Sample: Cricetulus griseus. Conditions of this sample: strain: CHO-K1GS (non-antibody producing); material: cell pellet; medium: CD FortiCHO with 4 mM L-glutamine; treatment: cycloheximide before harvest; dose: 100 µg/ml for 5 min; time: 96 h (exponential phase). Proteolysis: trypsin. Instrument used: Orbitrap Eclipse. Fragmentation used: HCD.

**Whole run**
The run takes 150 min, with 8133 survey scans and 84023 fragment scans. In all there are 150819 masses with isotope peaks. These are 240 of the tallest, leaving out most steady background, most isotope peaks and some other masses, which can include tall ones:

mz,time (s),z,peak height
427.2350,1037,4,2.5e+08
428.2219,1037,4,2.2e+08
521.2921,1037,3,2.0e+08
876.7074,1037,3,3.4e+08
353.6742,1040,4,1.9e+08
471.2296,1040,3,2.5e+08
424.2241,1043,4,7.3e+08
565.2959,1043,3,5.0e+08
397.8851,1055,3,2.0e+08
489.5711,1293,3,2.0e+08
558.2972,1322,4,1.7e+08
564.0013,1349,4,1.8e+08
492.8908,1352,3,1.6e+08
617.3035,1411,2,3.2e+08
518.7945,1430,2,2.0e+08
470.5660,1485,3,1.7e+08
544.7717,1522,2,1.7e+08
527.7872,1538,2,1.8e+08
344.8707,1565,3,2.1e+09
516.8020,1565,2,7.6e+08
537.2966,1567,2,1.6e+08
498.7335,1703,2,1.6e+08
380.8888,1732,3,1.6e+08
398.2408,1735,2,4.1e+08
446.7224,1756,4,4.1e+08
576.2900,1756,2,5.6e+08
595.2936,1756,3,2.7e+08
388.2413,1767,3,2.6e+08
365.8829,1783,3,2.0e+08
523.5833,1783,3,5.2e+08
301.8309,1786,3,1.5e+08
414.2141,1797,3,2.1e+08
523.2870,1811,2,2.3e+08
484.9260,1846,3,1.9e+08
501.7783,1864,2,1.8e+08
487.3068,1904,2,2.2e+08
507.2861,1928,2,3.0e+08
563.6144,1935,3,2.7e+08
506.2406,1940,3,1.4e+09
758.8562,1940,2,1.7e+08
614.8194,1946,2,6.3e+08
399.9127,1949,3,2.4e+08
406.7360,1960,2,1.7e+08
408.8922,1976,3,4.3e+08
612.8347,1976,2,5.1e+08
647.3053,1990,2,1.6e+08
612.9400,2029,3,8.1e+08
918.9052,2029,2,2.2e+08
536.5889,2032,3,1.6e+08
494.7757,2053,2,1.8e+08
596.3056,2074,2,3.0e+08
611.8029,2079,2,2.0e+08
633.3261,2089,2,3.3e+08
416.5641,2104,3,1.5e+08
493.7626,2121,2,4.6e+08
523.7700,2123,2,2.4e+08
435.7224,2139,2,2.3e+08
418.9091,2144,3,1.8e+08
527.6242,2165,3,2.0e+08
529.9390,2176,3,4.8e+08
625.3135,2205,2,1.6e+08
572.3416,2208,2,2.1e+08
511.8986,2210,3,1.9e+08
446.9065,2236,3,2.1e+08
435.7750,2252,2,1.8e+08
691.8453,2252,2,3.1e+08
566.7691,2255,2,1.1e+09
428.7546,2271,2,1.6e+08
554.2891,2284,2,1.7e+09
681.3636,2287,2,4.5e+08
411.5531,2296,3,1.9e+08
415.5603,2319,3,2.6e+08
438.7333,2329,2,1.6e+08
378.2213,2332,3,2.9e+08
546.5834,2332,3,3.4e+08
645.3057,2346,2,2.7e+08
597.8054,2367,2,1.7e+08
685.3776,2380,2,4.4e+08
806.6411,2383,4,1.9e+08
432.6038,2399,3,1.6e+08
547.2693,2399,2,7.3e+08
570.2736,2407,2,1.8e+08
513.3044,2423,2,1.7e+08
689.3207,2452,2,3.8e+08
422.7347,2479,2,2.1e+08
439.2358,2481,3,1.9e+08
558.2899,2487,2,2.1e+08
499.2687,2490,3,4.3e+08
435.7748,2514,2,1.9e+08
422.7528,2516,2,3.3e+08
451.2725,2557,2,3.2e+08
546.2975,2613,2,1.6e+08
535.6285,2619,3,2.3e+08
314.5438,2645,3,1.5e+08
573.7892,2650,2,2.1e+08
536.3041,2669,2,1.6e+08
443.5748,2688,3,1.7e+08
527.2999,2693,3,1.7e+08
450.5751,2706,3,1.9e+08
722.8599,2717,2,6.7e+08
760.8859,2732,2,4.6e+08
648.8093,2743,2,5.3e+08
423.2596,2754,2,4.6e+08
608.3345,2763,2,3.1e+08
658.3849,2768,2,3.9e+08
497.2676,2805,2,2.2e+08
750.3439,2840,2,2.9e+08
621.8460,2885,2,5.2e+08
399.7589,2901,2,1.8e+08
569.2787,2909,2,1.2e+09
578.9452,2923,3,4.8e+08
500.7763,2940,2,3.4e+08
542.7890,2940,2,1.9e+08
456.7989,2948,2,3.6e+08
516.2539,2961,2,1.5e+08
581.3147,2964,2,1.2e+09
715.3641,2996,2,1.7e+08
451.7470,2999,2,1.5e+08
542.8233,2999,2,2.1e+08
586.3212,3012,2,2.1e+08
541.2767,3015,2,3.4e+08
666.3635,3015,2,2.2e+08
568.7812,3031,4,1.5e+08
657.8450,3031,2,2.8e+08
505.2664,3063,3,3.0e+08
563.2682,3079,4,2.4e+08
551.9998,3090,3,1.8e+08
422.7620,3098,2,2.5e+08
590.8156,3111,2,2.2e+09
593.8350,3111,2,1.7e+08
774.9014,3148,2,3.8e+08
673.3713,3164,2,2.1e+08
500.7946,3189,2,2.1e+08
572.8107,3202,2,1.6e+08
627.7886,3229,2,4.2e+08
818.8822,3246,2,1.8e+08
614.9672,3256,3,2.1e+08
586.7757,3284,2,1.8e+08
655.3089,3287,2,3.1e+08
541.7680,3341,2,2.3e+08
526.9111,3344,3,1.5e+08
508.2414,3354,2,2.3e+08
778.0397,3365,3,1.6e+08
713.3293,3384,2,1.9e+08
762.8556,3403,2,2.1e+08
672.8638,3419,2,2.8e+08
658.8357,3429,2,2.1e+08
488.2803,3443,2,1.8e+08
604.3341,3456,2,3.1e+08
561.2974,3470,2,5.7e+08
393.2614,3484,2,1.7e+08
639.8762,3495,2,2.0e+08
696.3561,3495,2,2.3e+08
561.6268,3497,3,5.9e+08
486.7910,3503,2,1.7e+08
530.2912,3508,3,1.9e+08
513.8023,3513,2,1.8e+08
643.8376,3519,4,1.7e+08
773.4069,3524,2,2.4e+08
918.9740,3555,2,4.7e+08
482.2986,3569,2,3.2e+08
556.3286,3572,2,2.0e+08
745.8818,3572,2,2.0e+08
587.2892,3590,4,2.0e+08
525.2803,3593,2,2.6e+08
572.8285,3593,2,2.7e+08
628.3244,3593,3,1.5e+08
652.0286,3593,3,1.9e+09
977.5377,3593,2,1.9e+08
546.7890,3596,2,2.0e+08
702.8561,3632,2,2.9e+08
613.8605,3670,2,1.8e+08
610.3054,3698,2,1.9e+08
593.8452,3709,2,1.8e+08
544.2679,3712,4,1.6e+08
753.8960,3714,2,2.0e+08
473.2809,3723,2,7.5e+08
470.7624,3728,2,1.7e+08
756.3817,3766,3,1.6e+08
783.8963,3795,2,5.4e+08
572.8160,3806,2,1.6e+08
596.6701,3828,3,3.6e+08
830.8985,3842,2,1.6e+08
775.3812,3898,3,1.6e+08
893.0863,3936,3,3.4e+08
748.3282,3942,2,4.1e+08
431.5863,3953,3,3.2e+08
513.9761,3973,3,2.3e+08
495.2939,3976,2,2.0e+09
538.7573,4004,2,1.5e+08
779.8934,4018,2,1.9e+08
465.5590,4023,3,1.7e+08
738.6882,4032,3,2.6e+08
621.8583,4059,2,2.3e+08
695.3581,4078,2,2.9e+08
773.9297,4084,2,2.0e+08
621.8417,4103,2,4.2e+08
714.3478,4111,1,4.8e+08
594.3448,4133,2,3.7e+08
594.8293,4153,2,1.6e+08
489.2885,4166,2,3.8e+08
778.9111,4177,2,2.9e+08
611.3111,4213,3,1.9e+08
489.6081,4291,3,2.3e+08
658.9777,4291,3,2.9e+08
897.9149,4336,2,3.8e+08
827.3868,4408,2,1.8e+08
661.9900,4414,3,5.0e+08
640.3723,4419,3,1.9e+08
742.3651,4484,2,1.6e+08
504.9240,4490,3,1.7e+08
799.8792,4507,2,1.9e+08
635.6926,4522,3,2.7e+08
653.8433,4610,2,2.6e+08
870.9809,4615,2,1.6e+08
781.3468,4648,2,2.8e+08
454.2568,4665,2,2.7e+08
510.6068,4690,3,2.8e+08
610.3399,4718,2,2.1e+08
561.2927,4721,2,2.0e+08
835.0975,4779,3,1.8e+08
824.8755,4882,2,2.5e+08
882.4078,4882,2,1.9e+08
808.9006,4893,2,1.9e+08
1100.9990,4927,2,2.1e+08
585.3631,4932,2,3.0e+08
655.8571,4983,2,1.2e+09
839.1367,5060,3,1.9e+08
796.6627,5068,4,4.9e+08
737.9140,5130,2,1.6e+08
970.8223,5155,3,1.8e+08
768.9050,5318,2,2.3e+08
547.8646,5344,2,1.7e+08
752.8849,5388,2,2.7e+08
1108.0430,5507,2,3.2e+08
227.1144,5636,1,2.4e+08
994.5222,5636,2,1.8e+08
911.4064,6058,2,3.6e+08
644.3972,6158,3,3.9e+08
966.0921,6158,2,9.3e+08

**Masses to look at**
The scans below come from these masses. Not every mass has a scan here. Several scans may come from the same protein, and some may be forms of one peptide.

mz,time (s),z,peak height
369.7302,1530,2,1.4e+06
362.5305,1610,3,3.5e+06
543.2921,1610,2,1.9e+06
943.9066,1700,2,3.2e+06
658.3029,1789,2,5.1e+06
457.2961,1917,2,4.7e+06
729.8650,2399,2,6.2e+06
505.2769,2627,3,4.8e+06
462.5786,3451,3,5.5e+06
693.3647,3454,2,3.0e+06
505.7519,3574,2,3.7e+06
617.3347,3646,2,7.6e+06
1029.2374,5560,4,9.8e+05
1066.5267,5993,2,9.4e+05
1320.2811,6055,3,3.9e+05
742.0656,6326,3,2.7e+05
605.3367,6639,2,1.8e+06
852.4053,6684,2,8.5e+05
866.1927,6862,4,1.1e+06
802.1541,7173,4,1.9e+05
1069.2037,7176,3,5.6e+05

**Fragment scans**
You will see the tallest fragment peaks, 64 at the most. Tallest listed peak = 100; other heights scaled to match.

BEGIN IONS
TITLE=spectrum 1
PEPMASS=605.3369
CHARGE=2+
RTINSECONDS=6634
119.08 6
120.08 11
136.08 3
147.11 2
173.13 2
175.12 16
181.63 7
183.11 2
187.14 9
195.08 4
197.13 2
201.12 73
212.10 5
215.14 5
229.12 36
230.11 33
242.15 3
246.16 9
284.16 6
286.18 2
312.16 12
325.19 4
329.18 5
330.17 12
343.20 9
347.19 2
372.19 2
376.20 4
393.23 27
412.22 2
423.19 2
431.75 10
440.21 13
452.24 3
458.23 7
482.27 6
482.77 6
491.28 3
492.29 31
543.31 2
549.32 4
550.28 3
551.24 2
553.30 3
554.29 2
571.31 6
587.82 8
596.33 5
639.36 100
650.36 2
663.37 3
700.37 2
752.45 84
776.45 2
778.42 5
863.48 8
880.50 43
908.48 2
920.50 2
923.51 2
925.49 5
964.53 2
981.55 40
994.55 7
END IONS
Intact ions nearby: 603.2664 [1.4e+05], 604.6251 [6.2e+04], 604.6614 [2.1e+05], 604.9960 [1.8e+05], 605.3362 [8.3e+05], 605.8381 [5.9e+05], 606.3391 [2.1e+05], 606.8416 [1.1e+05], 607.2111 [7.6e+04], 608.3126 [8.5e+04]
Peak labels:
| m/z | ion |
|---|---|
| 175.12 | y1 |
| 246.16 | y2 |
| 393.23 | y3 |
| 492.29 | y4 |
| 639.36 | y5 |
| 752.45 | y6 |
| 880.50 | y7 |
| 981.55 | y8 |
| 491.28 | y8²⁺ |
| 229.12 | b2 |
| 330.17 | b3 |
| 458.23 | b4 |
| 571.31 | b5 |
| 376.20 | y3-NH3 |
| 863.48 | y7-NH3 |
| 482.27 | y8-H2O²⁺ |
| 482.77 | y8-NH3²⁺ |
| 312.16 | b3-H2O |
| 440.21 | b4-H2O |
| 553.30 | b5-H2O |
| 554.29 | b5-NH3 |
| 700.37 | b6-H2O |
| 201.12 | a2 |
| 543.31 | a5 |
| 596.33 | parent-H2O²⁺ |
| 187.14 | internal LT-CO |
| 197.13 | internal LT-H2O |
| 212.10 | internal TQ-H2O |
| 215.14 | internal LT |
| 230.11 | internal TQ |
| 242.15 | internal QL |
| 325.19 | internal LTQ-H2O |
| 343.20 | internal LTQ |
| 120.08 | Imm-F |
Candidates:
1) DLTQLFVFAR	confident, 99%
Source protein: Dipeptidyl peptidase 2 (Dpp7, G3IN86)
Likely interfering peptide: SSVSGVVATVFGATGFLGR/3 at m/z 604.66, with y5 549.32, y6 650.36, y8 778.42, y9 925.49

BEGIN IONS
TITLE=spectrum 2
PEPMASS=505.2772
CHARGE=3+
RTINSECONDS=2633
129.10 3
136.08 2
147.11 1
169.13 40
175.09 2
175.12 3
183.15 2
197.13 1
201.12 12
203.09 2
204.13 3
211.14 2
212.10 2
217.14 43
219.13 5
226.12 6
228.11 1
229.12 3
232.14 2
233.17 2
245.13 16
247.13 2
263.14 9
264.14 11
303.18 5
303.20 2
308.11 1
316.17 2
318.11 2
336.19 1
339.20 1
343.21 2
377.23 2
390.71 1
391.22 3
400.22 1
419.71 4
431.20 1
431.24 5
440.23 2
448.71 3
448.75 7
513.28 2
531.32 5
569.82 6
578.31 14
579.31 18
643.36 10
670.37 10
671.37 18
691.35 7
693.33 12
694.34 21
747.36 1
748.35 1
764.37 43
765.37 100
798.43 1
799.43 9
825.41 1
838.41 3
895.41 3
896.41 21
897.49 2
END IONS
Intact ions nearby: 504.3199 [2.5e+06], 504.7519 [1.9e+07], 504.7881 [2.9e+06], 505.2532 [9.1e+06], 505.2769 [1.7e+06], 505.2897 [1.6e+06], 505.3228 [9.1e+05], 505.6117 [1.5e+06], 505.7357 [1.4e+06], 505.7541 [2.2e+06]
Peak labels:
| m/z | ion |
|---|---|
| 147.11 | y1 |
| 897.49 | y8 |
| 513.28 | y9²⁺ |
| 569.82 | y10²⁺ |
| 643.36 | y11²⁺ |
| 229.12 | b2 |
| 129.10 | y1-H2O |
| 201.12 | a2 |
Candidates:
1) DLFLQGAHDTIRK	probable, 90%
Source protein: Dipeptidyl peptidase 2 (Dpp7, G3IN86)
Likely interfering peptide: LMADFQAGR/2 at m/z 504.75, with y1 175.12, y2 232.14, b2 245.13, y3 303.18, b3 316.17, b4 431.20, y4 431.24, y5 578.31, y6 693.33, y7 764.37, y8 895.41

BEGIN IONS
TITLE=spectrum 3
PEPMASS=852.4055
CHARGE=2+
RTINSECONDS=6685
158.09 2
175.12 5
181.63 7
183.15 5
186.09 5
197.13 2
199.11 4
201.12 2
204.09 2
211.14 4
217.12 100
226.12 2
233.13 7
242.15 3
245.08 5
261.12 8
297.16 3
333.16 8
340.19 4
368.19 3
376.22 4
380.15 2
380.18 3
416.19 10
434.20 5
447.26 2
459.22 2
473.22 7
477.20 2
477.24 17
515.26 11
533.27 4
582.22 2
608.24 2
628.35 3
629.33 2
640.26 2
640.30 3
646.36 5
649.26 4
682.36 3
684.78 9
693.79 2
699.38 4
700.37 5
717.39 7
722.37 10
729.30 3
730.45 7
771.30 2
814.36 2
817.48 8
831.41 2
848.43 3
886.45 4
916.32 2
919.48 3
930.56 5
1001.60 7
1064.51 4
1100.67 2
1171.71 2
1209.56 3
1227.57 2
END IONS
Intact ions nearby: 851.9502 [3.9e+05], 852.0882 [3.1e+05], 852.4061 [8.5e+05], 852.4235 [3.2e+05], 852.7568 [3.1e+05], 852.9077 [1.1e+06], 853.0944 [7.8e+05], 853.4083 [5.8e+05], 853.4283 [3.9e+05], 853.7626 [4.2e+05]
Peak labels:
| m/z | ion |
|---|---|
| 217.12 | y2 |
| 380.18 | y3 |
| 477.24 | y4 |
| 640.30 | y5 |
| 186.09 | b2 |
| 333.16 | b3 |
| 434.20 | b4 |
| 533.27 | b5 |
| 646.36 | b6 |
| 717.39 | b7 |
| 848.43 | b8 |
| 1064.51 | b10 |
| 1227.57 | b11 |
| 199.11 | y2-H2O |
| 459.22 | y4-H2O |
| 416.19 | b4-H2O |
| 515.26 | b5-H2O |
| 628.35 | b6-H2O |
| 629.33 | b6-NH3 |
| 699.38 | b7-H2O |
| 700.37 | b7-NH3 |
| 831.41 | b8-NH3 |
| 1209.56 | b11-H2O |
| 158.09 | a2 |
| 201.12 | internal TV |
| 233.13 | internal YP-CO |
| 261.12 | internal YP |
| 380.15 | internal TDY |
| 477.20 | internal TDYP |
Candidates:
1) NAFTVLAMTDYPYPT	confident, 99%
Source protein: Dipeptidyl peptidase 2 (Dpp7, G3IN86)

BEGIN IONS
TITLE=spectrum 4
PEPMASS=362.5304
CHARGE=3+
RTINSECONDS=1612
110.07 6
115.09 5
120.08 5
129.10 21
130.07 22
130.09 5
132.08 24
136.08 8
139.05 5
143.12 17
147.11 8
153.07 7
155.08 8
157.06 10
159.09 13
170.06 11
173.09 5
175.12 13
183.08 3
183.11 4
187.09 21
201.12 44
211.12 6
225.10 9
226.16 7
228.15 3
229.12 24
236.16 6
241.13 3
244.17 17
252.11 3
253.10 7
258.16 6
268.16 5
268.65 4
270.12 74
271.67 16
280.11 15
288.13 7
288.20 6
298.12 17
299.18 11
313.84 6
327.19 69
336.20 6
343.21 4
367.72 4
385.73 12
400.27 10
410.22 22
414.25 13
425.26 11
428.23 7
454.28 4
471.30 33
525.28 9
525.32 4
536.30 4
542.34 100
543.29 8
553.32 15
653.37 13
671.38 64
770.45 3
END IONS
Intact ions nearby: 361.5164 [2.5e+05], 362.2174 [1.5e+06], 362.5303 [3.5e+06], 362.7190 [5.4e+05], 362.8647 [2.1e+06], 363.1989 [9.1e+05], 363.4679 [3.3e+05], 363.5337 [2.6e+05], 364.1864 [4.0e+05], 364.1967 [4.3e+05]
Peak labels:
| m/z | ion |
|---|---|
| 147.11 | y1 |
| 244.17 | y2 |
| 400.27 | y3 |
| 471.30 | y4 |
| 236.16 | y4²⁺ |
| 542.34 | y5 |
| 271.67 | y5²⁺ |
| 671.38 | y6 |
| 336.20 | y6²⁺ |
| 770.45 | y7 |
| 385.73 | y7²⁺ |
| 129.10 | y1-H2O |
| 130.09 | y1-NH3 |
| 226.16 | y2-H2O |
| 454.28 | y4-NH3 |
| 525.32 | y5-NH3 |
| 653.37 | y6-H2O |
| 327.19 | y6-H2O²⁺ |
| 298.12 | b2-H2O |
| 288.13 | a2 |
| 543.29 | parent²⁺ |
| 201.12 | internal VE-CO |
| 228.15 | internal AR |
| 229.12 | internal VE |
| 299.18 | internal AAR |
| 428.23 | internal EAAR |
| 159.09 | Imm-W |
Candidates:
1) EWVEAARPK	confident, 99%
Source protein: Dipeptidyl peptidase 2 (Dpp7, G3IN86)

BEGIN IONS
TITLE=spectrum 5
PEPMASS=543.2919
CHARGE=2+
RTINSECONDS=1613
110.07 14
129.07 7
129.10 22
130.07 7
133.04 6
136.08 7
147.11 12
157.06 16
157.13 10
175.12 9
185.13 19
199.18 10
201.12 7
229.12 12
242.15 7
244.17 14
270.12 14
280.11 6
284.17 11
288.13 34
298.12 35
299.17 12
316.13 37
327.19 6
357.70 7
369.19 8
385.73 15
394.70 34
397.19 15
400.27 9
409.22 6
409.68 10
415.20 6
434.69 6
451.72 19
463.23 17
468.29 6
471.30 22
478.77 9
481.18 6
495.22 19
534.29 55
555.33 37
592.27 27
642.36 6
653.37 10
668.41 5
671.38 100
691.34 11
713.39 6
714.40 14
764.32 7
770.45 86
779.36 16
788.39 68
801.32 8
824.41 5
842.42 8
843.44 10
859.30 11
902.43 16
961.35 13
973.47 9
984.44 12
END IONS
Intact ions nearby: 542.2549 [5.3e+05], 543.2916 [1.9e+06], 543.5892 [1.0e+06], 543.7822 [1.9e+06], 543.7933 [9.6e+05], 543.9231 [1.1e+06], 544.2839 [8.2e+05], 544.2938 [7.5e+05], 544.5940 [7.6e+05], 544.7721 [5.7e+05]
Same neutral mass as scan 4, in a different charge state and at about the same time. The peaks in common include scan 4's y1, y2, y3, y4, y6, y7 and y7²⁺.
Peak labels:
| m/z | ion |
|---|---|
| 147.11 | y1 |
| 244.17 | y2 |
| 400.27 | y3 |
| 471.30 | y4 |
| 671.38 | y6 |
| 770.45 | y7 |
| 385.73 | y7²⁺ |
| 478.77 | y8²⁺ |
| 316.13 | b2 |
| 415.20 | b3 |
| 842.42 | b7 |
| 129.10 | y1-H2O |
| 653.37 | y6-H2O |
| 327.19 | y6-H2O²⁺ |
| 298.12 | b2-H2O |
| 397.19 | b3-H2O |
| 824.41 | b7-H2O |
| 288.13 | a2 |
| 534.29 | parent-H2O²⁺ |
| 201.12 | internal VE-CO |
| 229.12 | internal VE |
Candidates:
1) EWVEAARPK	confident, 99%
Source protein: Dipeptidyl peptidase 2 (Dpp7, G3IN86)

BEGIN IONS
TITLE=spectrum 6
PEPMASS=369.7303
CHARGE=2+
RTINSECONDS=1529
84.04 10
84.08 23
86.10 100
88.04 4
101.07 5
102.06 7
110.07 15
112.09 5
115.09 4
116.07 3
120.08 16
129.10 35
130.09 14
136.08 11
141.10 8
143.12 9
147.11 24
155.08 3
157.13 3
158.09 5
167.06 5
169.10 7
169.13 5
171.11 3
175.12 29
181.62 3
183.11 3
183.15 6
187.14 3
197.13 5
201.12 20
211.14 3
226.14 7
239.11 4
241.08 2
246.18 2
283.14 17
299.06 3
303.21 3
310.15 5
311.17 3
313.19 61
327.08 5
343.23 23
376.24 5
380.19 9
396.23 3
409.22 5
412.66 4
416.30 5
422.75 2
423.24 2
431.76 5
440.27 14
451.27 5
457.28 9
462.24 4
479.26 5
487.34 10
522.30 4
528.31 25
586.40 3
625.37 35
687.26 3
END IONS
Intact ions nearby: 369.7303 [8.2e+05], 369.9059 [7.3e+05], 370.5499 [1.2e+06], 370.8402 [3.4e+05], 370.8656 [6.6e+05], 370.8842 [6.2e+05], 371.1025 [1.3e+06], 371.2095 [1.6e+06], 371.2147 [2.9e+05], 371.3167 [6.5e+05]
Peak labels:
| m/z | ion |
|---|---|
| 147.11 | y1 |
| 246.18 | y2 |
| 343.23 | y3 |
| 457.28 | y4 |
| 528.31 | y5 |
| 625.37 | y6 |
| 313.19 | y6²⁺ |
| 211.14 | b2 |
| 396.23 | b4 |
| 129.10 | y1-H2O |
| 130.09 | y1-NH3 |
| 183.15 | a2 |
| 141.10 | internal PA-CO |
| 169.10 | internal PA |
| 169.13 | internal PV-CO |
| 197.13 | internal PV |
| 283.14 | internal PAN |
| 311.17 | internal NPV |
| 380.19 | internal PANP |
| 479.26 | internal PANPV |
| 84.08 | Imm-K-NH3 |
| 86.10 | Imm-L/I |
Candidates:
1) LPANPVK	confident, 99%
Source protein: Dipeptidyl peptidase 2 (Dpp7, G3IN86)

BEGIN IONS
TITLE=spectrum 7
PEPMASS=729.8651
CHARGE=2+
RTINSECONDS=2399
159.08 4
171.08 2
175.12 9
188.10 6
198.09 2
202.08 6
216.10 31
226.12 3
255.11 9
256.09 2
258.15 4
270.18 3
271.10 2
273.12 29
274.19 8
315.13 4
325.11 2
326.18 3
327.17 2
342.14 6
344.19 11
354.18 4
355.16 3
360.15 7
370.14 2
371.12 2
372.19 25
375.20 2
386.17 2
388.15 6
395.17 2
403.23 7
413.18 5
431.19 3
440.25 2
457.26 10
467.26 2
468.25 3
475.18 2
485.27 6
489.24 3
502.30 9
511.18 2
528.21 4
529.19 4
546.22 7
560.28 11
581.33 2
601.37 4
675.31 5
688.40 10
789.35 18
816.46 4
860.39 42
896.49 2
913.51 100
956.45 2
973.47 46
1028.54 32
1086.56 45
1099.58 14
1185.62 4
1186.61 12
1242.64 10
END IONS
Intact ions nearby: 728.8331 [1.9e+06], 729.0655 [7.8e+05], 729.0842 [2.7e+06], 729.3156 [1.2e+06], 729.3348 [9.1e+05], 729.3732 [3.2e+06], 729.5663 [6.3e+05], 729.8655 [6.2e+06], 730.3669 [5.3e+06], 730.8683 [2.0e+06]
Peak labels:
| m/z | ion |
|---|---|
| 175.12 | y1 |
| 274.19 | y2 |
| 403.23 | y3 |
| 502.30 | y4 |
| 601.37 | y5 |
| 688.40 | y6 |
| 816.46 | y7 |
| 913.51 | y8 |
| 457.26 | y8²⁺ |
| 1028.54 | y9 |
| 1099.58 | y10 |
| 1186.61 | y11 |
| 159.08 | b2 |
| 273.12 | b3 |
| 360.15 | b4 |
| 431.19 | b5 |
| 546.22 | b6 |
| 485.27 | y4-NH3 |
| 896.49 | y8-NH3 |
| 255.11 | b3-H2O |
| 256.09 | b3-NH3 |
| 342.14 | b4-H2O |
| 413.18 | b5-H2O |
| 528.21 | b6-H2O |
| 529.19 | b6-NH3 |
| 202.08 | internal SN |
| 226.12 | internal PQ |
| 388.15 | internal NSAD |
Candidates:
1) ASNSADPQSVVEVR	confident, 99%
Source protein: Dipeptidyl peptidase 2 (Dpp7, G3IN86)
Likely interfering peptide: NTGVILANDANAER/2 at m/z 729.37, with b2 216.10, b4 372.19, y3 375.20, y4 489.24, y5 560.28, y6 675.31, y7 789.35, y8 860.39, y9 973.47, y10 1086.56, y11 1185.62, y12 1242.64

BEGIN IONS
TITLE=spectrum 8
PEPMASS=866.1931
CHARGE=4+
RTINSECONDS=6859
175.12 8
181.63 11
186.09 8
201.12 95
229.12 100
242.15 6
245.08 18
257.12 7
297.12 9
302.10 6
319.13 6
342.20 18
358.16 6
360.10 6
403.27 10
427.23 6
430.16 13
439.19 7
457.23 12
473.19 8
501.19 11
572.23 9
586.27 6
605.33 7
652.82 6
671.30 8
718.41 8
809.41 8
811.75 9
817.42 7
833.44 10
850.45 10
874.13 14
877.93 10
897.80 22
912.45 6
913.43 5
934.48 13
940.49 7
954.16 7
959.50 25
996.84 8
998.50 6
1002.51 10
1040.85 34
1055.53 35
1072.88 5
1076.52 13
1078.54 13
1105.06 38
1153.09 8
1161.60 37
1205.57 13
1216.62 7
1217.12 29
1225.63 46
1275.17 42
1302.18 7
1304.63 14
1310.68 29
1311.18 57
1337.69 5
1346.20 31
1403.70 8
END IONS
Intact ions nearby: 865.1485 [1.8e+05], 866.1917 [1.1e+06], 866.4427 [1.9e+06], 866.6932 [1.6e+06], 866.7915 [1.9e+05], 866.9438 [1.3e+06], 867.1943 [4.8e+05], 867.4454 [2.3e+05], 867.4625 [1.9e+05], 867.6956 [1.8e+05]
Peak labels:
| m/z | ion |
|---|---|
| 403.27 | y3 |
| 605.33 | y5 |
| 718.41 | y6 |
| 833.44 | y7 |
| 1076.52 | y9 |
| 1205.57 | y10 |
| 1304.63 | y11 |
| 652.82 | y11²⁺ |
| 1403.70 | y12 |
| 877.93 | y15²⁺ |
| 934.48 | y16²⁺ |
| 998.50 | y17²⁺ |
| 1055.53 | y18²⁺ |
| 1105.06 | y19²⁺ |
| 1161.60 | y20²⁺ |
| 1225.63 | y21²⁺ |
| 817.42 | y21³⁺ |
| 1275.17 | y22²⁺ |
| 850.45 | y22³⁺ |
| 1310.68 | y23²⁺ |
| 874.13 | y23³⁺ |
| 1346.20 | y24²⁺ |
| 897.80 | y24³⁺ |
| 940.49 | y25³⁺ |
| 959.50 | y26³⁺ |
| 1002.51 | y27³⁺ |
| 1040.85 | y28³⁺ |
| 1078.54 | y29³⁺ |
| 229.12 | b2 |
| 342.20 | b3 |
| 457.23 | b4 |
| 586.27 | b5 |
| 913.43 | b9 |
| 1153.09 | y20-NH3²⁺ |
| 1216.62 | y21-H2O²⁺ |
| 1217.12 | y21-NH3²⁺ |
| 1302.18 | y23-NH3²⁺ |
| 1337.69 | y24-NH3²⁺ |
| 201.12 | a2 |
| 186.09 | internal GQ |
| 242.15 | internal QL |
| 245.08 | internal DE |
| 257.12 | internal GQA |
| 302.10 | internal DEG |
| 358.16 | internal IDE |
| 430.16 | internal DEGQ |
| 1311.18 | y23²⁺ 13C |
Candidates:
1) DLIDEGQAAVQLVNQLHDVVVENEDLSDKQK	confident, 99%
Source protein: Replication factor C subunit 4 (H671_4g13170, A0A061I5N6)

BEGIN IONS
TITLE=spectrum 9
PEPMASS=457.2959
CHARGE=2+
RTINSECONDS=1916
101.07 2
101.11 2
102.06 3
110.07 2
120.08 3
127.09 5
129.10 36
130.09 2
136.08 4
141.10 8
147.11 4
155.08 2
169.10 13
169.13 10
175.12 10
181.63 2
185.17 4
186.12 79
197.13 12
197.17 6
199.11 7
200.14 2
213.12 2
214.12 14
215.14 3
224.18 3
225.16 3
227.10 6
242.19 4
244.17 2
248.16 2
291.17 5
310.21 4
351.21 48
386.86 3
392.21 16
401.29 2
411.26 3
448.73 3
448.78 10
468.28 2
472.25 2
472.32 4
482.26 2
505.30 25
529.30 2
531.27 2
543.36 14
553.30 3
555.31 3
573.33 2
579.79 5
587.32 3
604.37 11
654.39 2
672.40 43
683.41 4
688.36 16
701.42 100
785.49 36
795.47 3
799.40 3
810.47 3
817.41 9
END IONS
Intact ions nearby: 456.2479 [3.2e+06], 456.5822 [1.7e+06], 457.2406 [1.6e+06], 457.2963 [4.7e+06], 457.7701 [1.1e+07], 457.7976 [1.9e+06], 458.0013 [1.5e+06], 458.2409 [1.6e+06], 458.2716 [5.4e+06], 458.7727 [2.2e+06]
Peak labels:
| m/z | ion |
|---|---|
| 175.12 | y1 |
| 401.29 | y3 |
| 472.32 | y4 |
| 543.36 | y5 |
| 672.40 | y6 |
| 785.49 | y7 |
| 242.19 | b2 |
| 654.39 | y6-H2O |
| 224.18 | b2-H2O |
| 225.16 | b2-NH3 |
| 213.12 | b4-NH3²⁺ |
| 101.11 | a1 |
| 448.78 | parent-NH3²⁺ |
| 102.06 | Imm-E |
Candidates:
1) KLEAALIR	confident, 99%
Source protein: Dipeptidyl peptidase 2 (Dpp7, G3IN86)
Likely interfering peptide: NVPVITGSK/2 at m/z 457.77, with y1 147.11, b2 214.12, y3 291.17, y4 392.21, y5 505.30, y6 604.37, y7 701.42

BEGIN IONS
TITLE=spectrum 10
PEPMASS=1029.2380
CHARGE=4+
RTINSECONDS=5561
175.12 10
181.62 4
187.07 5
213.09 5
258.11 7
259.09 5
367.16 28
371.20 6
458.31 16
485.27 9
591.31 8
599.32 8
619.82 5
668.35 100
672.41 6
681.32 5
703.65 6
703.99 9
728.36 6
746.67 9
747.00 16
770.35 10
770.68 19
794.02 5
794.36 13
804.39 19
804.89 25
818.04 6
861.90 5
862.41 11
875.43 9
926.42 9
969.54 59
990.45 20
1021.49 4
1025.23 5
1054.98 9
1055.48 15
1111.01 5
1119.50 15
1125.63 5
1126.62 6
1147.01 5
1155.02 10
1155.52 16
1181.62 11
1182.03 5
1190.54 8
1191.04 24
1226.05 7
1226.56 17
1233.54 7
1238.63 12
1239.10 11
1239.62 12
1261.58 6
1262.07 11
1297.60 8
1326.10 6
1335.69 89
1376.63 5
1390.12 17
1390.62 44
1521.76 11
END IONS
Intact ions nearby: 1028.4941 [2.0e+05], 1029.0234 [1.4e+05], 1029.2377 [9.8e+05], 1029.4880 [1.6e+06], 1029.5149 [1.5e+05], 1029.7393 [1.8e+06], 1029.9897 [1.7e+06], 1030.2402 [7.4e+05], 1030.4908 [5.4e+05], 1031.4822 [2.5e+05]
Peak labels:
| m/z | ion |
|---|---|
| 175.12 | y1 |
| 458.31 | y4 |
| 672.41 | y6 |
| 969.54 | y9 |
| 485.27 | y9²⁺ |
| 1181.62 | y11 |
| 591.31 | y11²⁺ |
| 619.82 | y12²⁺ |
| 1335.69 | y13 |
| 668.35 | y13²⁺ |
| 1521.76 | y15 |
| 371.20 | b3 |
| 599.32 | b5 |
| 728.36 | b6 |
| 875.43 | b7 |
| 990.45 | b8 |
| 1119.50 | b9 |
| 1233.54 | b10 |
| 681.32 | b11²⁺ |
| 804.39 | b13²⁺ |
| 861.90 | b14²⁺ |
| 926.42 | b15²⁺ |
| 1054.98 | b17²⁺ |
| 703.65 | b17³⁺ |
| 746.67 | b18³⁺ |
| 1155.02 | b19²⁺ |
| 770.35 | b19³⁺ |
| 1190.54 | b20²⁺ |
| 794.02 | b20³⁺ |
| 1226.05 | b21²⁺ |
| 1261.58 | b22²⁺ |
| 1390.12 | b25²⁺ |
| 1182.03 | b20-NH3²⁺ |
| 187.07 | internal GE |
| 213.09 | internal PD |
| 258.11 | internal EQ |
| 259.09 | internal EE |
| 367.16 | internal PGPD |
| 703.99 | b17³⁺ 13C |
| 747.00 | b18³⁺ 13C |
| 770.68 | b19³⁺ 13C |
| 794.36 | b20³⁺ 13C |
| 804.89 | b13²⁺ 13C |
| 1055.48 | b17²⁺ 13C |
| 1155.52 | b19²⁺ 13C |
| 1226.56 | b21²⁺ 13C |
| 1262.07 | b22²⁺ 13C |
| 1390.62 | b25²⁺ 13C |
Candidates:
1) RVDIDEFDENKFVDEQEEAAAAAGEPGPDPAEVDGLLR	confident, 99%
Source protein: Actin-related protein 2/3 complex subunit 5 (A0A8C2M903)

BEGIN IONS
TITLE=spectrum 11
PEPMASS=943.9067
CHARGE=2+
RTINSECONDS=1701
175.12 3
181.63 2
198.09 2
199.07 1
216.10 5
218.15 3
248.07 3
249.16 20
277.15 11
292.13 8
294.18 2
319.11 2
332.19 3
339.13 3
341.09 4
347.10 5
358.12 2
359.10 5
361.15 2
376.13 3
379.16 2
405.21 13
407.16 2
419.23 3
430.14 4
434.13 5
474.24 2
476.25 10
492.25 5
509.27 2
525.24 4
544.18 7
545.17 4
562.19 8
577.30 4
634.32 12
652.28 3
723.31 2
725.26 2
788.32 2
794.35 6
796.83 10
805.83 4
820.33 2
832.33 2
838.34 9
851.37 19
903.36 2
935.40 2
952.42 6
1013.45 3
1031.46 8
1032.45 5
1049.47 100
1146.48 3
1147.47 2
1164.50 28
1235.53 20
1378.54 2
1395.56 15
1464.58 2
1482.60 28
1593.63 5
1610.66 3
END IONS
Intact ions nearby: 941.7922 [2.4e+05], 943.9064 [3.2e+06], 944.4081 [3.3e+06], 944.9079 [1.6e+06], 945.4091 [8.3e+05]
Peak labels:
| m/z | ion |
|---|---|
| 218.15 | y2 |
| 332.19 | y3 |
| 419.23 | y4 |
| 476.25 | y5 |
| 577.30 | y6 |
| 634.32 | y7 |
| 794.35 | y8 |
| 851.37 | y9 |
| 952.42 | y10 |
| 1049.47 | y11 |
| 525.24 | y11²⁺ |
| 1164.50 | y12 |
| 1235.53 | y13 |
| 1395.56 | y14 |
| 1482.60 | y15 |
| 1610.66 | y16 |
| 805.83 | y16²⁺ |
| 277.15 | b2 |
| 405.21 | b3 |
| 492.25 | b4 |
| 652.28 | b5 |
| 723.31 | b6 |
| 838.34 | b7 |
| 935.40 | b8 |
| 1031.46 | y11-H2O |
| 1032.45 | y11-NH3 |
| 1146.48 | y12-H2O |
| 1147.47 | y12-NH3 |
| 1378.54 | y14-NH3 |
| 1464.58 | y15-H2O |
| 1593.63 | y16-NH3 |
| 796.83 | y16-H2O²⁺ |
| 474.24 | b4-H2O |
| 820.33 | b7-H2O |
| 249.16 | a2 |
| 198.09 | internal QS-H2O |
| 216.10 | internal QS |
| 248.07 | internal SC[Carbamidomethyl] |
| 292.13 | internal YQ |
| 319.11 | internal SC[Carbamidomethyl]A |
| 347.10 | internal C[Carbamidomethyl]AD |
| 358.12 | internal QSC[Carbamidomethyl]-H2O |
| 361.15 | internal YQS-H2O |
| 376.13 | internal QSC[Carbamidomethyl] |
| 379.16 | internal YQS |
| 434.13 | internal SC[Carbamidomethyl]AD |
Candidates:
1) LYQSC[Carbamidomethyl]ADPTGC[Carbamidomethyl]GTGSNAK	confident, 99%
Source protein: Dipeptidyl peptidase 2 (Dpp7, G3IN86)

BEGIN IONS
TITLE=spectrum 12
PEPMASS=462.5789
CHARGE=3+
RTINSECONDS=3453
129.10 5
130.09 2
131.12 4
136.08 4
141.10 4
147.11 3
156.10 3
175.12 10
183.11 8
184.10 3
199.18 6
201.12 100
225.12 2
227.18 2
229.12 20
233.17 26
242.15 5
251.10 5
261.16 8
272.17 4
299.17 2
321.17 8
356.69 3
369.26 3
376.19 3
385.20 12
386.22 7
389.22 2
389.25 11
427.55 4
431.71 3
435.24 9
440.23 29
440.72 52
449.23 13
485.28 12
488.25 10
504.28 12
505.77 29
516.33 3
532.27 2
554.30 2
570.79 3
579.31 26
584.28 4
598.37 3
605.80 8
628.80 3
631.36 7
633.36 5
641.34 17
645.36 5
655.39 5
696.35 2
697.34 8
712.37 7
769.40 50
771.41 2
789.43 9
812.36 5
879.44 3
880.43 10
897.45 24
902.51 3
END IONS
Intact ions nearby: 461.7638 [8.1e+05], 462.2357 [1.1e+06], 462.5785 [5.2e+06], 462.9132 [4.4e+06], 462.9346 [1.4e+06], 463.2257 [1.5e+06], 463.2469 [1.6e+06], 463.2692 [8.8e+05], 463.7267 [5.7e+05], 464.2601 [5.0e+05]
Against scan 2, the neutral mass is about 128.09 Da lighter. Recurring here: scan 2's b2. Shifted by that mass, divided by the ion's charge: that scan's y8 to 769.40 (y7 here), y9²⁺ to 449.23 (y8²⁺ here), y10²⁺ to 505.77 (y9²⁺ here), y11²⁺ to 579.31 (y10²⁺ here).
Peak labels:
| m/z | ion |
|---|---|
| 175.12 | y1 |
| 389.25 | y3 |
| 504.28 | y4 |
| 641.34 | y5 |
| 321.17 | y5²⁺ |
| 712.37 | y6 |
| 356.69 | y6²⁺ |
| 769.40 | y7 |
| 385.20 | y7²⁺ |
| 897.45 | y8 |
| 449.23 | y8²⁺ |
| 505.77 | y9²⁺ |
| 579.31 | y10²⁺ |
| 229.12 | b2 |
| 376.19 | b3 |
| 879.44 | y8-H2O |
| 880.43 | y8-NH3 |
| 440.23 | y8-H2O²⁺ |
| 440.72 | y8-NH3²⁺ |
| 570.79 | y10-NH3²⁺ |
| 201.12 | a2 |
| 233.17 | internal LF-CO |
| 242.15 | internal LQ |
| 261.16 | internal LF |
| 299.17 | internal LQG |
| 389.22 | internal FLQ |
Candidates:
1) DLFLQGAHDTIR	confident, 99%
Source protein: Dipeptidyl peptidase 2 (Dpp7, G3IN86)

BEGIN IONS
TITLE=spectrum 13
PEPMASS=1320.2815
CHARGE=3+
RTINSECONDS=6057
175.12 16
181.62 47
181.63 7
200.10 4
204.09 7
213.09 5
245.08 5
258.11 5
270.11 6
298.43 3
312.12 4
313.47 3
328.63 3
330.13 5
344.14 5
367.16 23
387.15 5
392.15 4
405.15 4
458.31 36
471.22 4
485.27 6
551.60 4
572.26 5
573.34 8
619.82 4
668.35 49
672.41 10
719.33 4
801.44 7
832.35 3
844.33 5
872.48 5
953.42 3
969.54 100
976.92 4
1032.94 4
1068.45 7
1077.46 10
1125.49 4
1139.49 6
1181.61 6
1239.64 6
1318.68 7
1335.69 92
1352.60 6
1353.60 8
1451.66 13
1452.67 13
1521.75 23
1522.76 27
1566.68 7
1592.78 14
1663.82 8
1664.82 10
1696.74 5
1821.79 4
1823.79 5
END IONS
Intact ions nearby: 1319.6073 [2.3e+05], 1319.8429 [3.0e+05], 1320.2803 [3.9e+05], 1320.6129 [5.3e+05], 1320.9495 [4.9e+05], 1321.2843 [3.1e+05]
Peak labels:
| m/z | ion |
|---|---|
| 175.12 | y1 |
| 458.31 | y4 |
| 573.34 | y5 |
| 672.41 | y6 |
| 801.44 | y7 |
| 872.48 | y8 |
| 969.54 | y9 |
| 485.27 | y9²⁺ |
| 1181.61 | y11 |
| 619.82 | y12²⁺ |
| 1335.69 | y13 |
| 668.35 | y13²⁺ |
| 1521.75 | y15 |
| 1592.78 | y16 |
| 1663.82 | y17 |
| 572.26 | b5 |
| 719.33 | b6 |
| 1352.60 | b11 |
| 1451.66 | b12 |
| 1566.68 | b13 |
| 1823.79 | b15 |
| 976.92 | b16²⁺ |
| 1032.94 | b17-NH3²⁺ |
| 1068.45 | b18-NH3²⁺ |
| 1139.49 | b20-NH3²⁺ |
| 200.10 | internal AAG |
| 213.09 | internal PD |
| 245.08 | internal DE |
| 258.11 | internal EQ |
| 270.11 | internal GPD |
| 312.12 | internal EEA-H2O |
| 330.13 | internal EEA |
| 344.14 | internal DID |
| 367.16 | internal PGPD |
| 387.15 | internal EQE |
| 392.15 | internal DEF |
| 1353.60 | b11 13C |
| 1452.67 | b12 13C |
| 1522.76 | y15 13C |
| 1664.82 | y17 13C |
Candidates:
1) VDIDEFDENKFVDEQEEAAAAAGEPGPDPAEVDGLLR as its M+1 isotope	confident, 98%
Source protein: Actin-related protein 2/3 complex subunit 5 (A0A8C2M903)

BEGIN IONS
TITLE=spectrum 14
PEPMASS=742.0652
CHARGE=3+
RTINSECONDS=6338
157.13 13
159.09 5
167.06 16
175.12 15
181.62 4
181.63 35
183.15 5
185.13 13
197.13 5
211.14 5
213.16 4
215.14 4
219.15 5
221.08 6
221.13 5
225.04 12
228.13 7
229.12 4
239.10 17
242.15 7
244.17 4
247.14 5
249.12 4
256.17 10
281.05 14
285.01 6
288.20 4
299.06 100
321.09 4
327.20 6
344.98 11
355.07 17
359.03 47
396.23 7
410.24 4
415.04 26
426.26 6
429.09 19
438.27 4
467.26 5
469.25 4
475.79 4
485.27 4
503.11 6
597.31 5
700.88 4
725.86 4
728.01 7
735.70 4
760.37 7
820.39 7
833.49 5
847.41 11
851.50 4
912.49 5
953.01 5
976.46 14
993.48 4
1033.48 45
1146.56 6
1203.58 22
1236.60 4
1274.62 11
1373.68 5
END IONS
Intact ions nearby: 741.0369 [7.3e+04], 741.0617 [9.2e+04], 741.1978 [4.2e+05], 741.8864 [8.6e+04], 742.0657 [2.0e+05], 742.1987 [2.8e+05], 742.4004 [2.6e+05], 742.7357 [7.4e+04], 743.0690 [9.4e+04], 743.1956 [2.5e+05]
Peak labels:
| m/z | ion |
|---|---|
| 175.12 | y1 |
| 469.25 | y3 |
| 597.31 | y4 |
| 760.37 | y5 |
| 847.41 | y6 |
| 976.46 | y7 |
| 1033.48 | y8 |
| 1146.56 | y9 |
| 1203.58 | y10 |
| 1274.62 | y11 |
| 1373.68 | y12 |
| 185.13 | b2 |
| 256.17 | b3 |
| 327.20 | b4 |
| 485.27 | b6 |
| 851.50 | b10 |
| 396.23 | b5-H2O |
| 467.26 | b6-H2O |
| 833.49 | b10-H2O |
| 157.13 | a2 |
| 228.13 | internal VAG |
| 242.15 | internal AVA |
Candidates:
1) ALAASAPVVAVAGLGESYQFFR	confident, 99%
Source protein: Dipeptidyl peptidase 2 (Dpp7, G3IN86)

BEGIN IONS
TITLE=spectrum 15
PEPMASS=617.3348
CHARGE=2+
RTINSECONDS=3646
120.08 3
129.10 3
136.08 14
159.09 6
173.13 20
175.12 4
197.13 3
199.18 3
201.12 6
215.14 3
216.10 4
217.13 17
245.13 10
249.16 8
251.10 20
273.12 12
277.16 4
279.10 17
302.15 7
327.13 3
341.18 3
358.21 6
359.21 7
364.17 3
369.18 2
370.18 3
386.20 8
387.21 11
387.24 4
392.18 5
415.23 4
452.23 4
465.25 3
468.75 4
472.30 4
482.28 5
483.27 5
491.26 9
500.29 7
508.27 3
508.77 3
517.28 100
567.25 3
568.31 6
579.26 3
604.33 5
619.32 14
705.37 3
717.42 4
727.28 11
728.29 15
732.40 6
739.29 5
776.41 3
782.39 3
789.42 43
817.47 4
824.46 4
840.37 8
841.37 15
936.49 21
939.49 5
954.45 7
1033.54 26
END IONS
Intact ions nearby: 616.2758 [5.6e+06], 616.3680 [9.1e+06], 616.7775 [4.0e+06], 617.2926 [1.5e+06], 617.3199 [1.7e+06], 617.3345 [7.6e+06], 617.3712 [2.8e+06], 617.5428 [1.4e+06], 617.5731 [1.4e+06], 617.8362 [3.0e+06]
Peak labels:
| m/z | ion |
|---|---|
| 175.12 | y1 |
| 491.26 | y4 |
| 619.32 | y5 |
| 732.40 | y6 |
| 789.42 | y7 |
| 936.49 | y8 |
| 468.75 | y8²⁺ |
| 1033.54 | y9 |
| 517.28 | y9²⁺ |
| 201.12 | b2 |
| 508.27 | y9-H2O²⁺ |
| 508.77 | y9-NH3²⁺ |
| 173.13 | a2 |
| 216.10 | internal QS |
| 217.13 | internal PF-CO |
| 245.13 | internal PF |
| 302.15 | internal PFG |
| 386.20 | internal GLQS |
| 415.23 | internal LPFG |
| 120.08 | Imm-F |
Candidates:
1) SLPFGLQSTQR	confident, 99%
Source protein: Dipeptidyl peptidase 2 (Dpp7, G3IN86)

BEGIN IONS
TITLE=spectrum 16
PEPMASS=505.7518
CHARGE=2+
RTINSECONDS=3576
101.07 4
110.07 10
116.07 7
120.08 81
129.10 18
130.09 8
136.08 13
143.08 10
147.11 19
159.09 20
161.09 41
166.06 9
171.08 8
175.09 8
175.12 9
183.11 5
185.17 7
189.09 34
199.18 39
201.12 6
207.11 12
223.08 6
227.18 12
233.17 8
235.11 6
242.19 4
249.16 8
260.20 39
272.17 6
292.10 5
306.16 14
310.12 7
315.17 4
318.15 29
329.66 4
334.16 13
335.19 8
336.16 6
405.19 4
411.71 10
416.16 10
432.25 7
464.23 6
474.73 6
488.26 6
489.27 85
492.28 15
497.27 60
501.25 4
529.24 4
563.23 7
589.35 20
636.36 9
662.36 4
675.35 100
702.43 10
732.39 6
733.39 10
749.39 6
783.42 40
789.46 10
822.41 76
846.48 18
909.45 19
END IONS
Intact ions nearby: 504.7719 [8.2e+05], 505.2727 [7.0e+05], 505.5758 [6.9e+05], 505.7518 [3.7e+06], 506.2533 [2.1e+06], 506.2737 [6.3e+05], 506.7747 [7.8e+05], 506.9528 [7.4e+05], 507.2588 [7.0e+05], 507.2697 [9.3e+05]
Peak labels:
| m/z | ion |
|---|---|
| 147.11 | y1 |
| 260.20 | y2 |
| 432.25 | y4 |
| 489.27 | y5 |
| 675.35 | y6 |
| 822.41 | y7 |
| 411.71 | y7²⁺ |
| 909.45 | y8 |
| 189.09 | b2 |
| 336.16 | b3 |
| 129.10 | y1-H2O |
| 130.09 | y1-NH3 |
| 242.19 | y2-H2O |
| 329.66 | y6-NH3²⁺ |
| 171.08 | b2-H2O |
| 318.15 | b3-H2O |
| 161.09 | a2 |
| 207.11 | internal SF-CO |
| 235.11 | internal SF |
| 306.16 | internal FW-CO |
| 334.16 | internal FW |
| 416.16 | internal WGGD |
| 120.08 | Imm-F |
| 159.09 | Imm-W |
Candidates:
1) TSFWGGDLK	confident, 99%
Source protein: Dipeptidyl peptidase 2 (Dpp7, G3IN86)

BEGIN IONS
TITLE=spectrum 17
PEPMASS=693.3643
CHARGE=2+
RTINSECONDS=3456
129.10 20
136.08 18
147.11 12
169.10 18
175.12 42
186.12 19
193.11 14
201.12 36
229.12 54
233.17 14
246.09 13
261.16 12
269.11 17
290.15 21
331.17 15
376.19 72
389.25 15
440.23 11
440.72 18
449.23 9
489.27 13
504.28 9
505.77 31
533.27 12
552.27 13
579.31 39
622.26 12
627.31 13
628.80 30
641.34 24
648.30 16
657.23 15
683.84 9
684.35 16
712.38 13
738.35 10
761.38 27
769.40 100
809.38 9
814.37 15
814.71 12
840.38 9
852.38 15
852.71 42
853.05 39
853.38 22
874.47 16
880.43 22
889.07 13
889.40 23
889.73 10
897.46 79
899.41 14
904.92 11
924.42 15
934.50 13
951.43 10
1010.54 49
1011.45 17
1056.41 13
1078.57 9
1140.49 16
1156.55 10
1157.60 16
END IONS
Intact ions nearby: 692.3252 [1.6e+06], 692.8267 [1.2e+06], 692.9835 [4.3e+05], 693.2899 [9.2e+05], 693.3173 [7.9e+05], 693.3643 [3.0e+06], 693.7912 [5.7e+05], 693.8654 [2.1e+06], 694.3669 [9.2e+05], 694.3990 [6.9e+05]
Same neutral mass as scan 12, in a different charge state and at about the same time. Recurring here: scan 12's y4, y5, y6, y7, y8, y8²⁺, y9²⁺ and y10²⁺.
Peak labels:
| m/z | ion |
|---|---|
| 175.12 | y1 |
| 389.25 | y3 |
| 504.28 | y4 |
| 641.34 | y5 |
| 712.38 | y6 |
| 769.40 | y7 |
| 897.46 | y8 |
| 449.23 | y8²⁺ |
| 1010.54 | y9 |
| 505.77 | y9²⁺ |
| 1157.60 | y10 |
| 579.31 | y10²⁺ |
| 229.12 | b2 |
| 376.19 | b3 |
| 489.27 | b4 |
| 880.43 | y8-NH3 |
| 440.23 | y8-H2O²⁺ |
| 440.72 | y8-NH3²⁺ |
| 201.12 | a2 |
| 233.17 | internal LF-CO |
| 261.16 | internal LF |
Candidates:
1) DLFLQGAHDTIR	confident, 99%
Source protein: Dipeptidyl peptidase 2 (Dpp7, G3IN86)

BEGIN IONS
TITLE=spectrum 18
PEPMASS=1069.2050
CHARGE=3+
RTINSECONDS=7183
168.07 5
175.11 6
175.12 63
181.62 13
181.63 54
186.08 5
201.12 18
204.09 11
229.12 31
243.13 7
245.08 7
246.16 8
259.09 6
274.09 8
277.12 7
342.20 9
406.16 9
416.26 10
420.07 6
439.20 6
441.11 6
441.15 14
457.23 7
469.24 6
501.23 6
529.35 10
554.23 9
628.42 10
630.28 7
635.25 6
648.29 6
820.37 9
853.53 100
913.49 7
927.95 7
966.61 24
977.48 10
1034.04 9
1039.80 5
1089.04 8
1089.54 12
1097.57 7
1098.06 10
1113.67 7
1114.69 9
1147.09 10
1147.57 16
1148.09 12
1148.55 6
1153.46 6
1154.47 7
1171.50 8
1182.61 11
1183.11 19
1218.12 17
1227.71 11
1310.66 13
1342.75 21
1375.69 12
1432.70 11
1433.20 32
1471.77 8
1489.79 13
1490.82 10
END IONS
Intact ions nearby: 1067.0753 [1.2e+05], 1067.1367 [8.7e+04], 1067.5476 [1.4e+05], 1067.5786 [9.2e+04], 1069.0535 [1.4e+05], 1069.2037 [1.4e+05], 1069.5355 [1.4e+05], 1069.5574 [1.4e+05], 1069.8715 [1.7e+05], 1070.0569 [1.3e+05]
Relative to scan 8, this peptide measures about 256.15 Da lighter. Shared peaks include that scan's b2, b3 and b4. Shifted by that mass, divided by the ion's charge: that scan's y9 to 820.37 (y7 here), y22²⁺ to 1147.09 (y20²⁺ here), y23²⁺ to 1182.61 (y21²⁺ here), y24²⁺ to 1218.12 (y22²⁺ here).
Peak labels:
| m/z | ion |
|---|---|
| 820.37 | y7 |
| 1147.09 | y20²⁺ |
| 1182.61 | y21²⁺ |
| 1218.12 | y22²⁺ |
| 1310.66 | y24²⁺ |
| 1432.70 | y26²⁺ |
| 229.12 | b2 |
| 342.20 | b3 |
| 457.23 | b4 |
| 1089.04 | y19-NH3²⁺ |
| 201.12 | a2 |
| 1089.54 | y19-NH3²⁺ 13C |
| 1183.11 | y21²⁺ 13C |
| 1433.20 | y26²⁺ 13C |
Candidates:
1) DLIDEGQAAVQLVNQLHDVVVENEDLSDK	probable, 90%
Source protein: Replication factor C subunit 4 (H671_4g13170, A0A061I5N6)
Likely interfering peptide: ELFEEFDNFLPGAVIGIAR/2 at m/z 1069.06, with y1 175.12, b2 243.13, y2 246.16, y4 416.26, y5 529.35, y6 628.42, b5 648.29, y9 853.53, y10 966.61, b9 1171.50, y13 1342.75

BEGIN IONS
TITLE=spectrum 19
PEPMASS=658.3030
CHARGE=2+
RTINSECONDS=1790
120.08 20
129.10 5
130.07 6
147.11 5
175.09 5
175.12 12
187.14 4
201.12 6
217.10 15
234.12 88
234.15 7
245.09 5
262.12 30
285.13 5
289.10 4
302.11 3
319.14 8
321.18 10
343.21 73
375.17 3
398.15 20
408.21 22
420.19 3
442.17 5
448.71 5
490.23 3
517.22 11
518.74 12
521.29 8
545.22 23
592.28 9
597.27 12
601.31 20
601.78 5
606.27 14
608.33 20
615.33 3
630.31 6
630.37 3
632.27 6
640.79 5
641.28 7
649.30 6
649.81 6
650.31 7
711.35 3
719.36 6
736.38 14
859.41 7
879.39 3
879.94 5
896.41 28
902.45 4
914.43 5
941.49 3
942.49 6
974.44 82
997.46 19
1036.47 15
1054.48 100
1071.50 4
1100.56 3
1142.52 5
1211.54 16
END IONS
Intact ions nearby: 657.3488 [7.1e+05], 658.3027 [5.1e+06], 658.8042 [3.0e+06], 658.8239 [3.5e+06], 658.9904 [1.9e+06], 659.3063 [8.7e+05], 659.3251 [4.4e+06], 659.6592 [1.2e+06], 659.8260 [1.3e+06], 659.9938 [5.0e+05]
Peak labels:
| m/z | ion |
|---|---|
| 147.11 | y1 |
| 234.15 | y2 |
| 321.18 | y3 |
| 408.21 | y4 |
| 521.29 | y5 |
| 608.33 | y6 |
| 736.38 | y7 |
| 896.41 | y8 |
| 448.71 | y8²⁺ |
| 997.46 | y9 |
| 1054.48 | y10 |
| 262.12 | b2 |
| 319.14 | b3 |
| 420.19 | b4 |
| 129.10 | y1-H2O |
| 719.36 | y7-NH3 |
| 879.39 | y8-NH3 |
| 490.23 | y9-H2O²⁺ |
| 1036.47 | y10-H2O |
| 518.74 | y10-H2O²⁺ |
| 592.28 | y11-H2O²⁺ |
| 245.09 | b2-NH3 |
| 302.11 | b3-NH3 |
| 234.12 | a2 |
| 649.30 | parent-H2O²⁺ |
| 201.12 | internal SL |
| 289.10 | internal C[Carbamidomethyl]Q |
| 120.08 | Imm-F |
Candidates:
1) NFGTC[Carbamidomethyl]QSLSSSK	confident, 99%
Source protein: Dipeptidyl peptidase 2 (Dpp7, G3IN86)

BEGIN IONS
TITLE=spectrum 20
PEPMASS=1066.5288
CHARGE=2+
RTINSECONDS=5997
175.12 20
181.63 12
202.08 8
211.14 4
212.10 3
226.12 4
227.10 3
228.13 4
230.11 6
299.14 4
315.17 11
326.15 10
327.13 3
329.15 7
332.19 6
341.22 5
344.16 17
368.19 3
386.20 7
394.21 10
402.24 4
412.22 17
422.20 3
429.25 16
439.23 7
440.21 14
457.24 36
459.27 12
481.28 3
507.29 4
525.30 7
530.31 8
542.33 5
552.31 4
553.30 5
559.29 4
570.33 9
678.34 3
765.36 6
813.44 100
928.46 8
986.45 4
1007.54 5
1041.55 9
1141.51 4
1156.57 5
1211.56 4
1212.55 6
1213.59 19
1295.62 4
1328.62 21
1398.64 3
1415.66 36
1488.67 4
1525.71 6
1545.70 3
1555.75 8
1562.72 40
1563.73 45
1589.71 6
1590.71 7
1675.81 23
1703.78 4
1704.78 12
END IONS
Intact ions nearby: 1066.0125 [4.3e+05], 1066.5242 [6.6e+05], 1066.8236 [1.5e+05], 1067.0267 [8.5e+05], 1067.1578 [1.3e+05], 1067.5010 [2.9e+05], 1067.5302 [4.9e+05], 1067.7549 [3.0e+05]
Peak labels:
| m/z | ion |
|---|---|
| 175.12 | y1 |
| 402.24 | y4 |
| 459.27 | y5 |
| 530.31 | y6 |
| 813.44 | y8 |
| 928.46 | y9 |
| 1041.55 | y10 |
| 1156.57 | y11 |
| 1213.59 | y12 |
| 1328.62 | y13 |
| 1415.66 | y14 |
| 1562.72 | y15 |
| 1675.81 | y16 |
| 230.11 | b3 |
| 344.16 | b4 |
| 457.24 | b5 |
| 570.33 | b6 |
| 1545.70 | y15-NH3 |
| 212.10 | b3-H2O |
| 326.15 | b4-H2O |
| 327.13 | b4-NH3 |
| 439.23 | b5-H2O |
| 440.21 | b5-NH3 |
| 552.31 | b6-H2O |
| 553.30 | b6-NH3 |
| 1398.64 | b14-H2O |
| 429.25 | a5 |
| 542.33 | a6 |
| 202.08 | internal SN |
| 228.13 | internal NI |
| 315.17 | internal SNI |
| 341.22 | internal NII |
| 386.20 | internal ASNI |
| 1563.73 | y15 13C |
Candidates:
1) AASNIIFSN[Deamidated]GDLDPWAGGGIR	confident, 99%
Source protein: Dipeptidyl peptidase 2 (Dpp7, G3IN86)

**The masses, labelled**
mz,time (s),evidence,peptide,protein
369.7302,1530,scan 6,LPANPVK,Dpp7
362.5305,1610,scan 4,EWVEAARPK,Dpp7
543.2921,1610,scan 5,EWVEAARPK,Dpp7
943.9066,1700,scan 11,LYQSC[Carbamidomethyl]ADPTGC[Carbamidomethyl]GTGSNAK,Dpp7
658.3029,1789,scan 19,NFGTC[Carbamidomethyl]QSLSSSK,Dpp7
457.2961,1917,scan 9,KLEAALIR,Dpp7
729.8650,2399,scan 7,ASNSADPQSVVEVR,Dpp7
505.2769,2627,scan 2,DLFLQGAHDTIRK,Dpp7
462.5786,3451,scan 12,DLFLQGAHDTIR,Dpp7
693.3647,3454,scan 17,DLFLQGAHDTIR,Dpp7
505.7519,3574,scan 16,TSFWGGDLK,Dpp7
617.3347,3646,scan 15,SLPFGLQSTQR,Dpp7
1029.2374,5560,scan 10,RVDIDEFDENKFVDEQEEAAAAAGEPGPDPAEVDGLLR,Actin-related protein 2/3 complex subunit 5 (A0A8C2M903)
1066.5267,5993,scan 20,AASNIIFSN[Deamidated]GDLDPWAGGGIR,Dpp7
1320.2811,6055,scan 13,VDIDEFDENKFVDEQEEAAAAAGEPGPDPAEVDGLLR as its M+1 isotope,Actin-related protein 2/3 complex subunit 5 (A0A8C2M903)
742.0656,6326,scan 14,ALAASAPVVAVAGLGESYQFFR,Dpp7
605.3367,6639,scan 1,DLTQLFVFAR,Dpp7
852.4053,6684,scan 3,NAFTVLAMTDYPYPT,Dpp7
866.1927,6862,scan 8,DLIDEGQAAVQLVNQLHDVVVENEDLSDKQK,Replication factor C subunit 4 (A0A061I5N6)
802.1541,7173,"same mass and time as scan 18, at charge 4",DLIDEGQAAVQLVNQLHDVVVENEDLSDK,Replication factor C subunit 4 (A0A061I5N6)
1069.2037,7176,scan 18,DLIDEGQAAVQLVNQLHDVVVENEDLSDK,Replication factor C subunit 4 (A0A061I5N6)

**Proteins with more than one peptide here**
- Scans 1, 2, 3, 4, 5, 6, 7, 9, 11, 12, 14, 15, 16, 17, 19 and 20: 14 peptides of Dipeptidyl peptidase 2 (Dpp7, G3IN86). These scans cover residues 123-133, 192-213, 239-288, 294-300, 338-355, 407-436 and 459-489 of its 506 residues.
- Scans 8 and 18: 2 peptides of Replication factor C subunit 4 (H671_4g13170, A0A061I5N6). These scans cover residues 349-379 of its 418 residues.
- Scans 10 and 13: 2 peptides of Actin-related protein 2/3 complex subunit 5 (A0A8C2M903). These scans cover residues 12-49 of its 158 residues.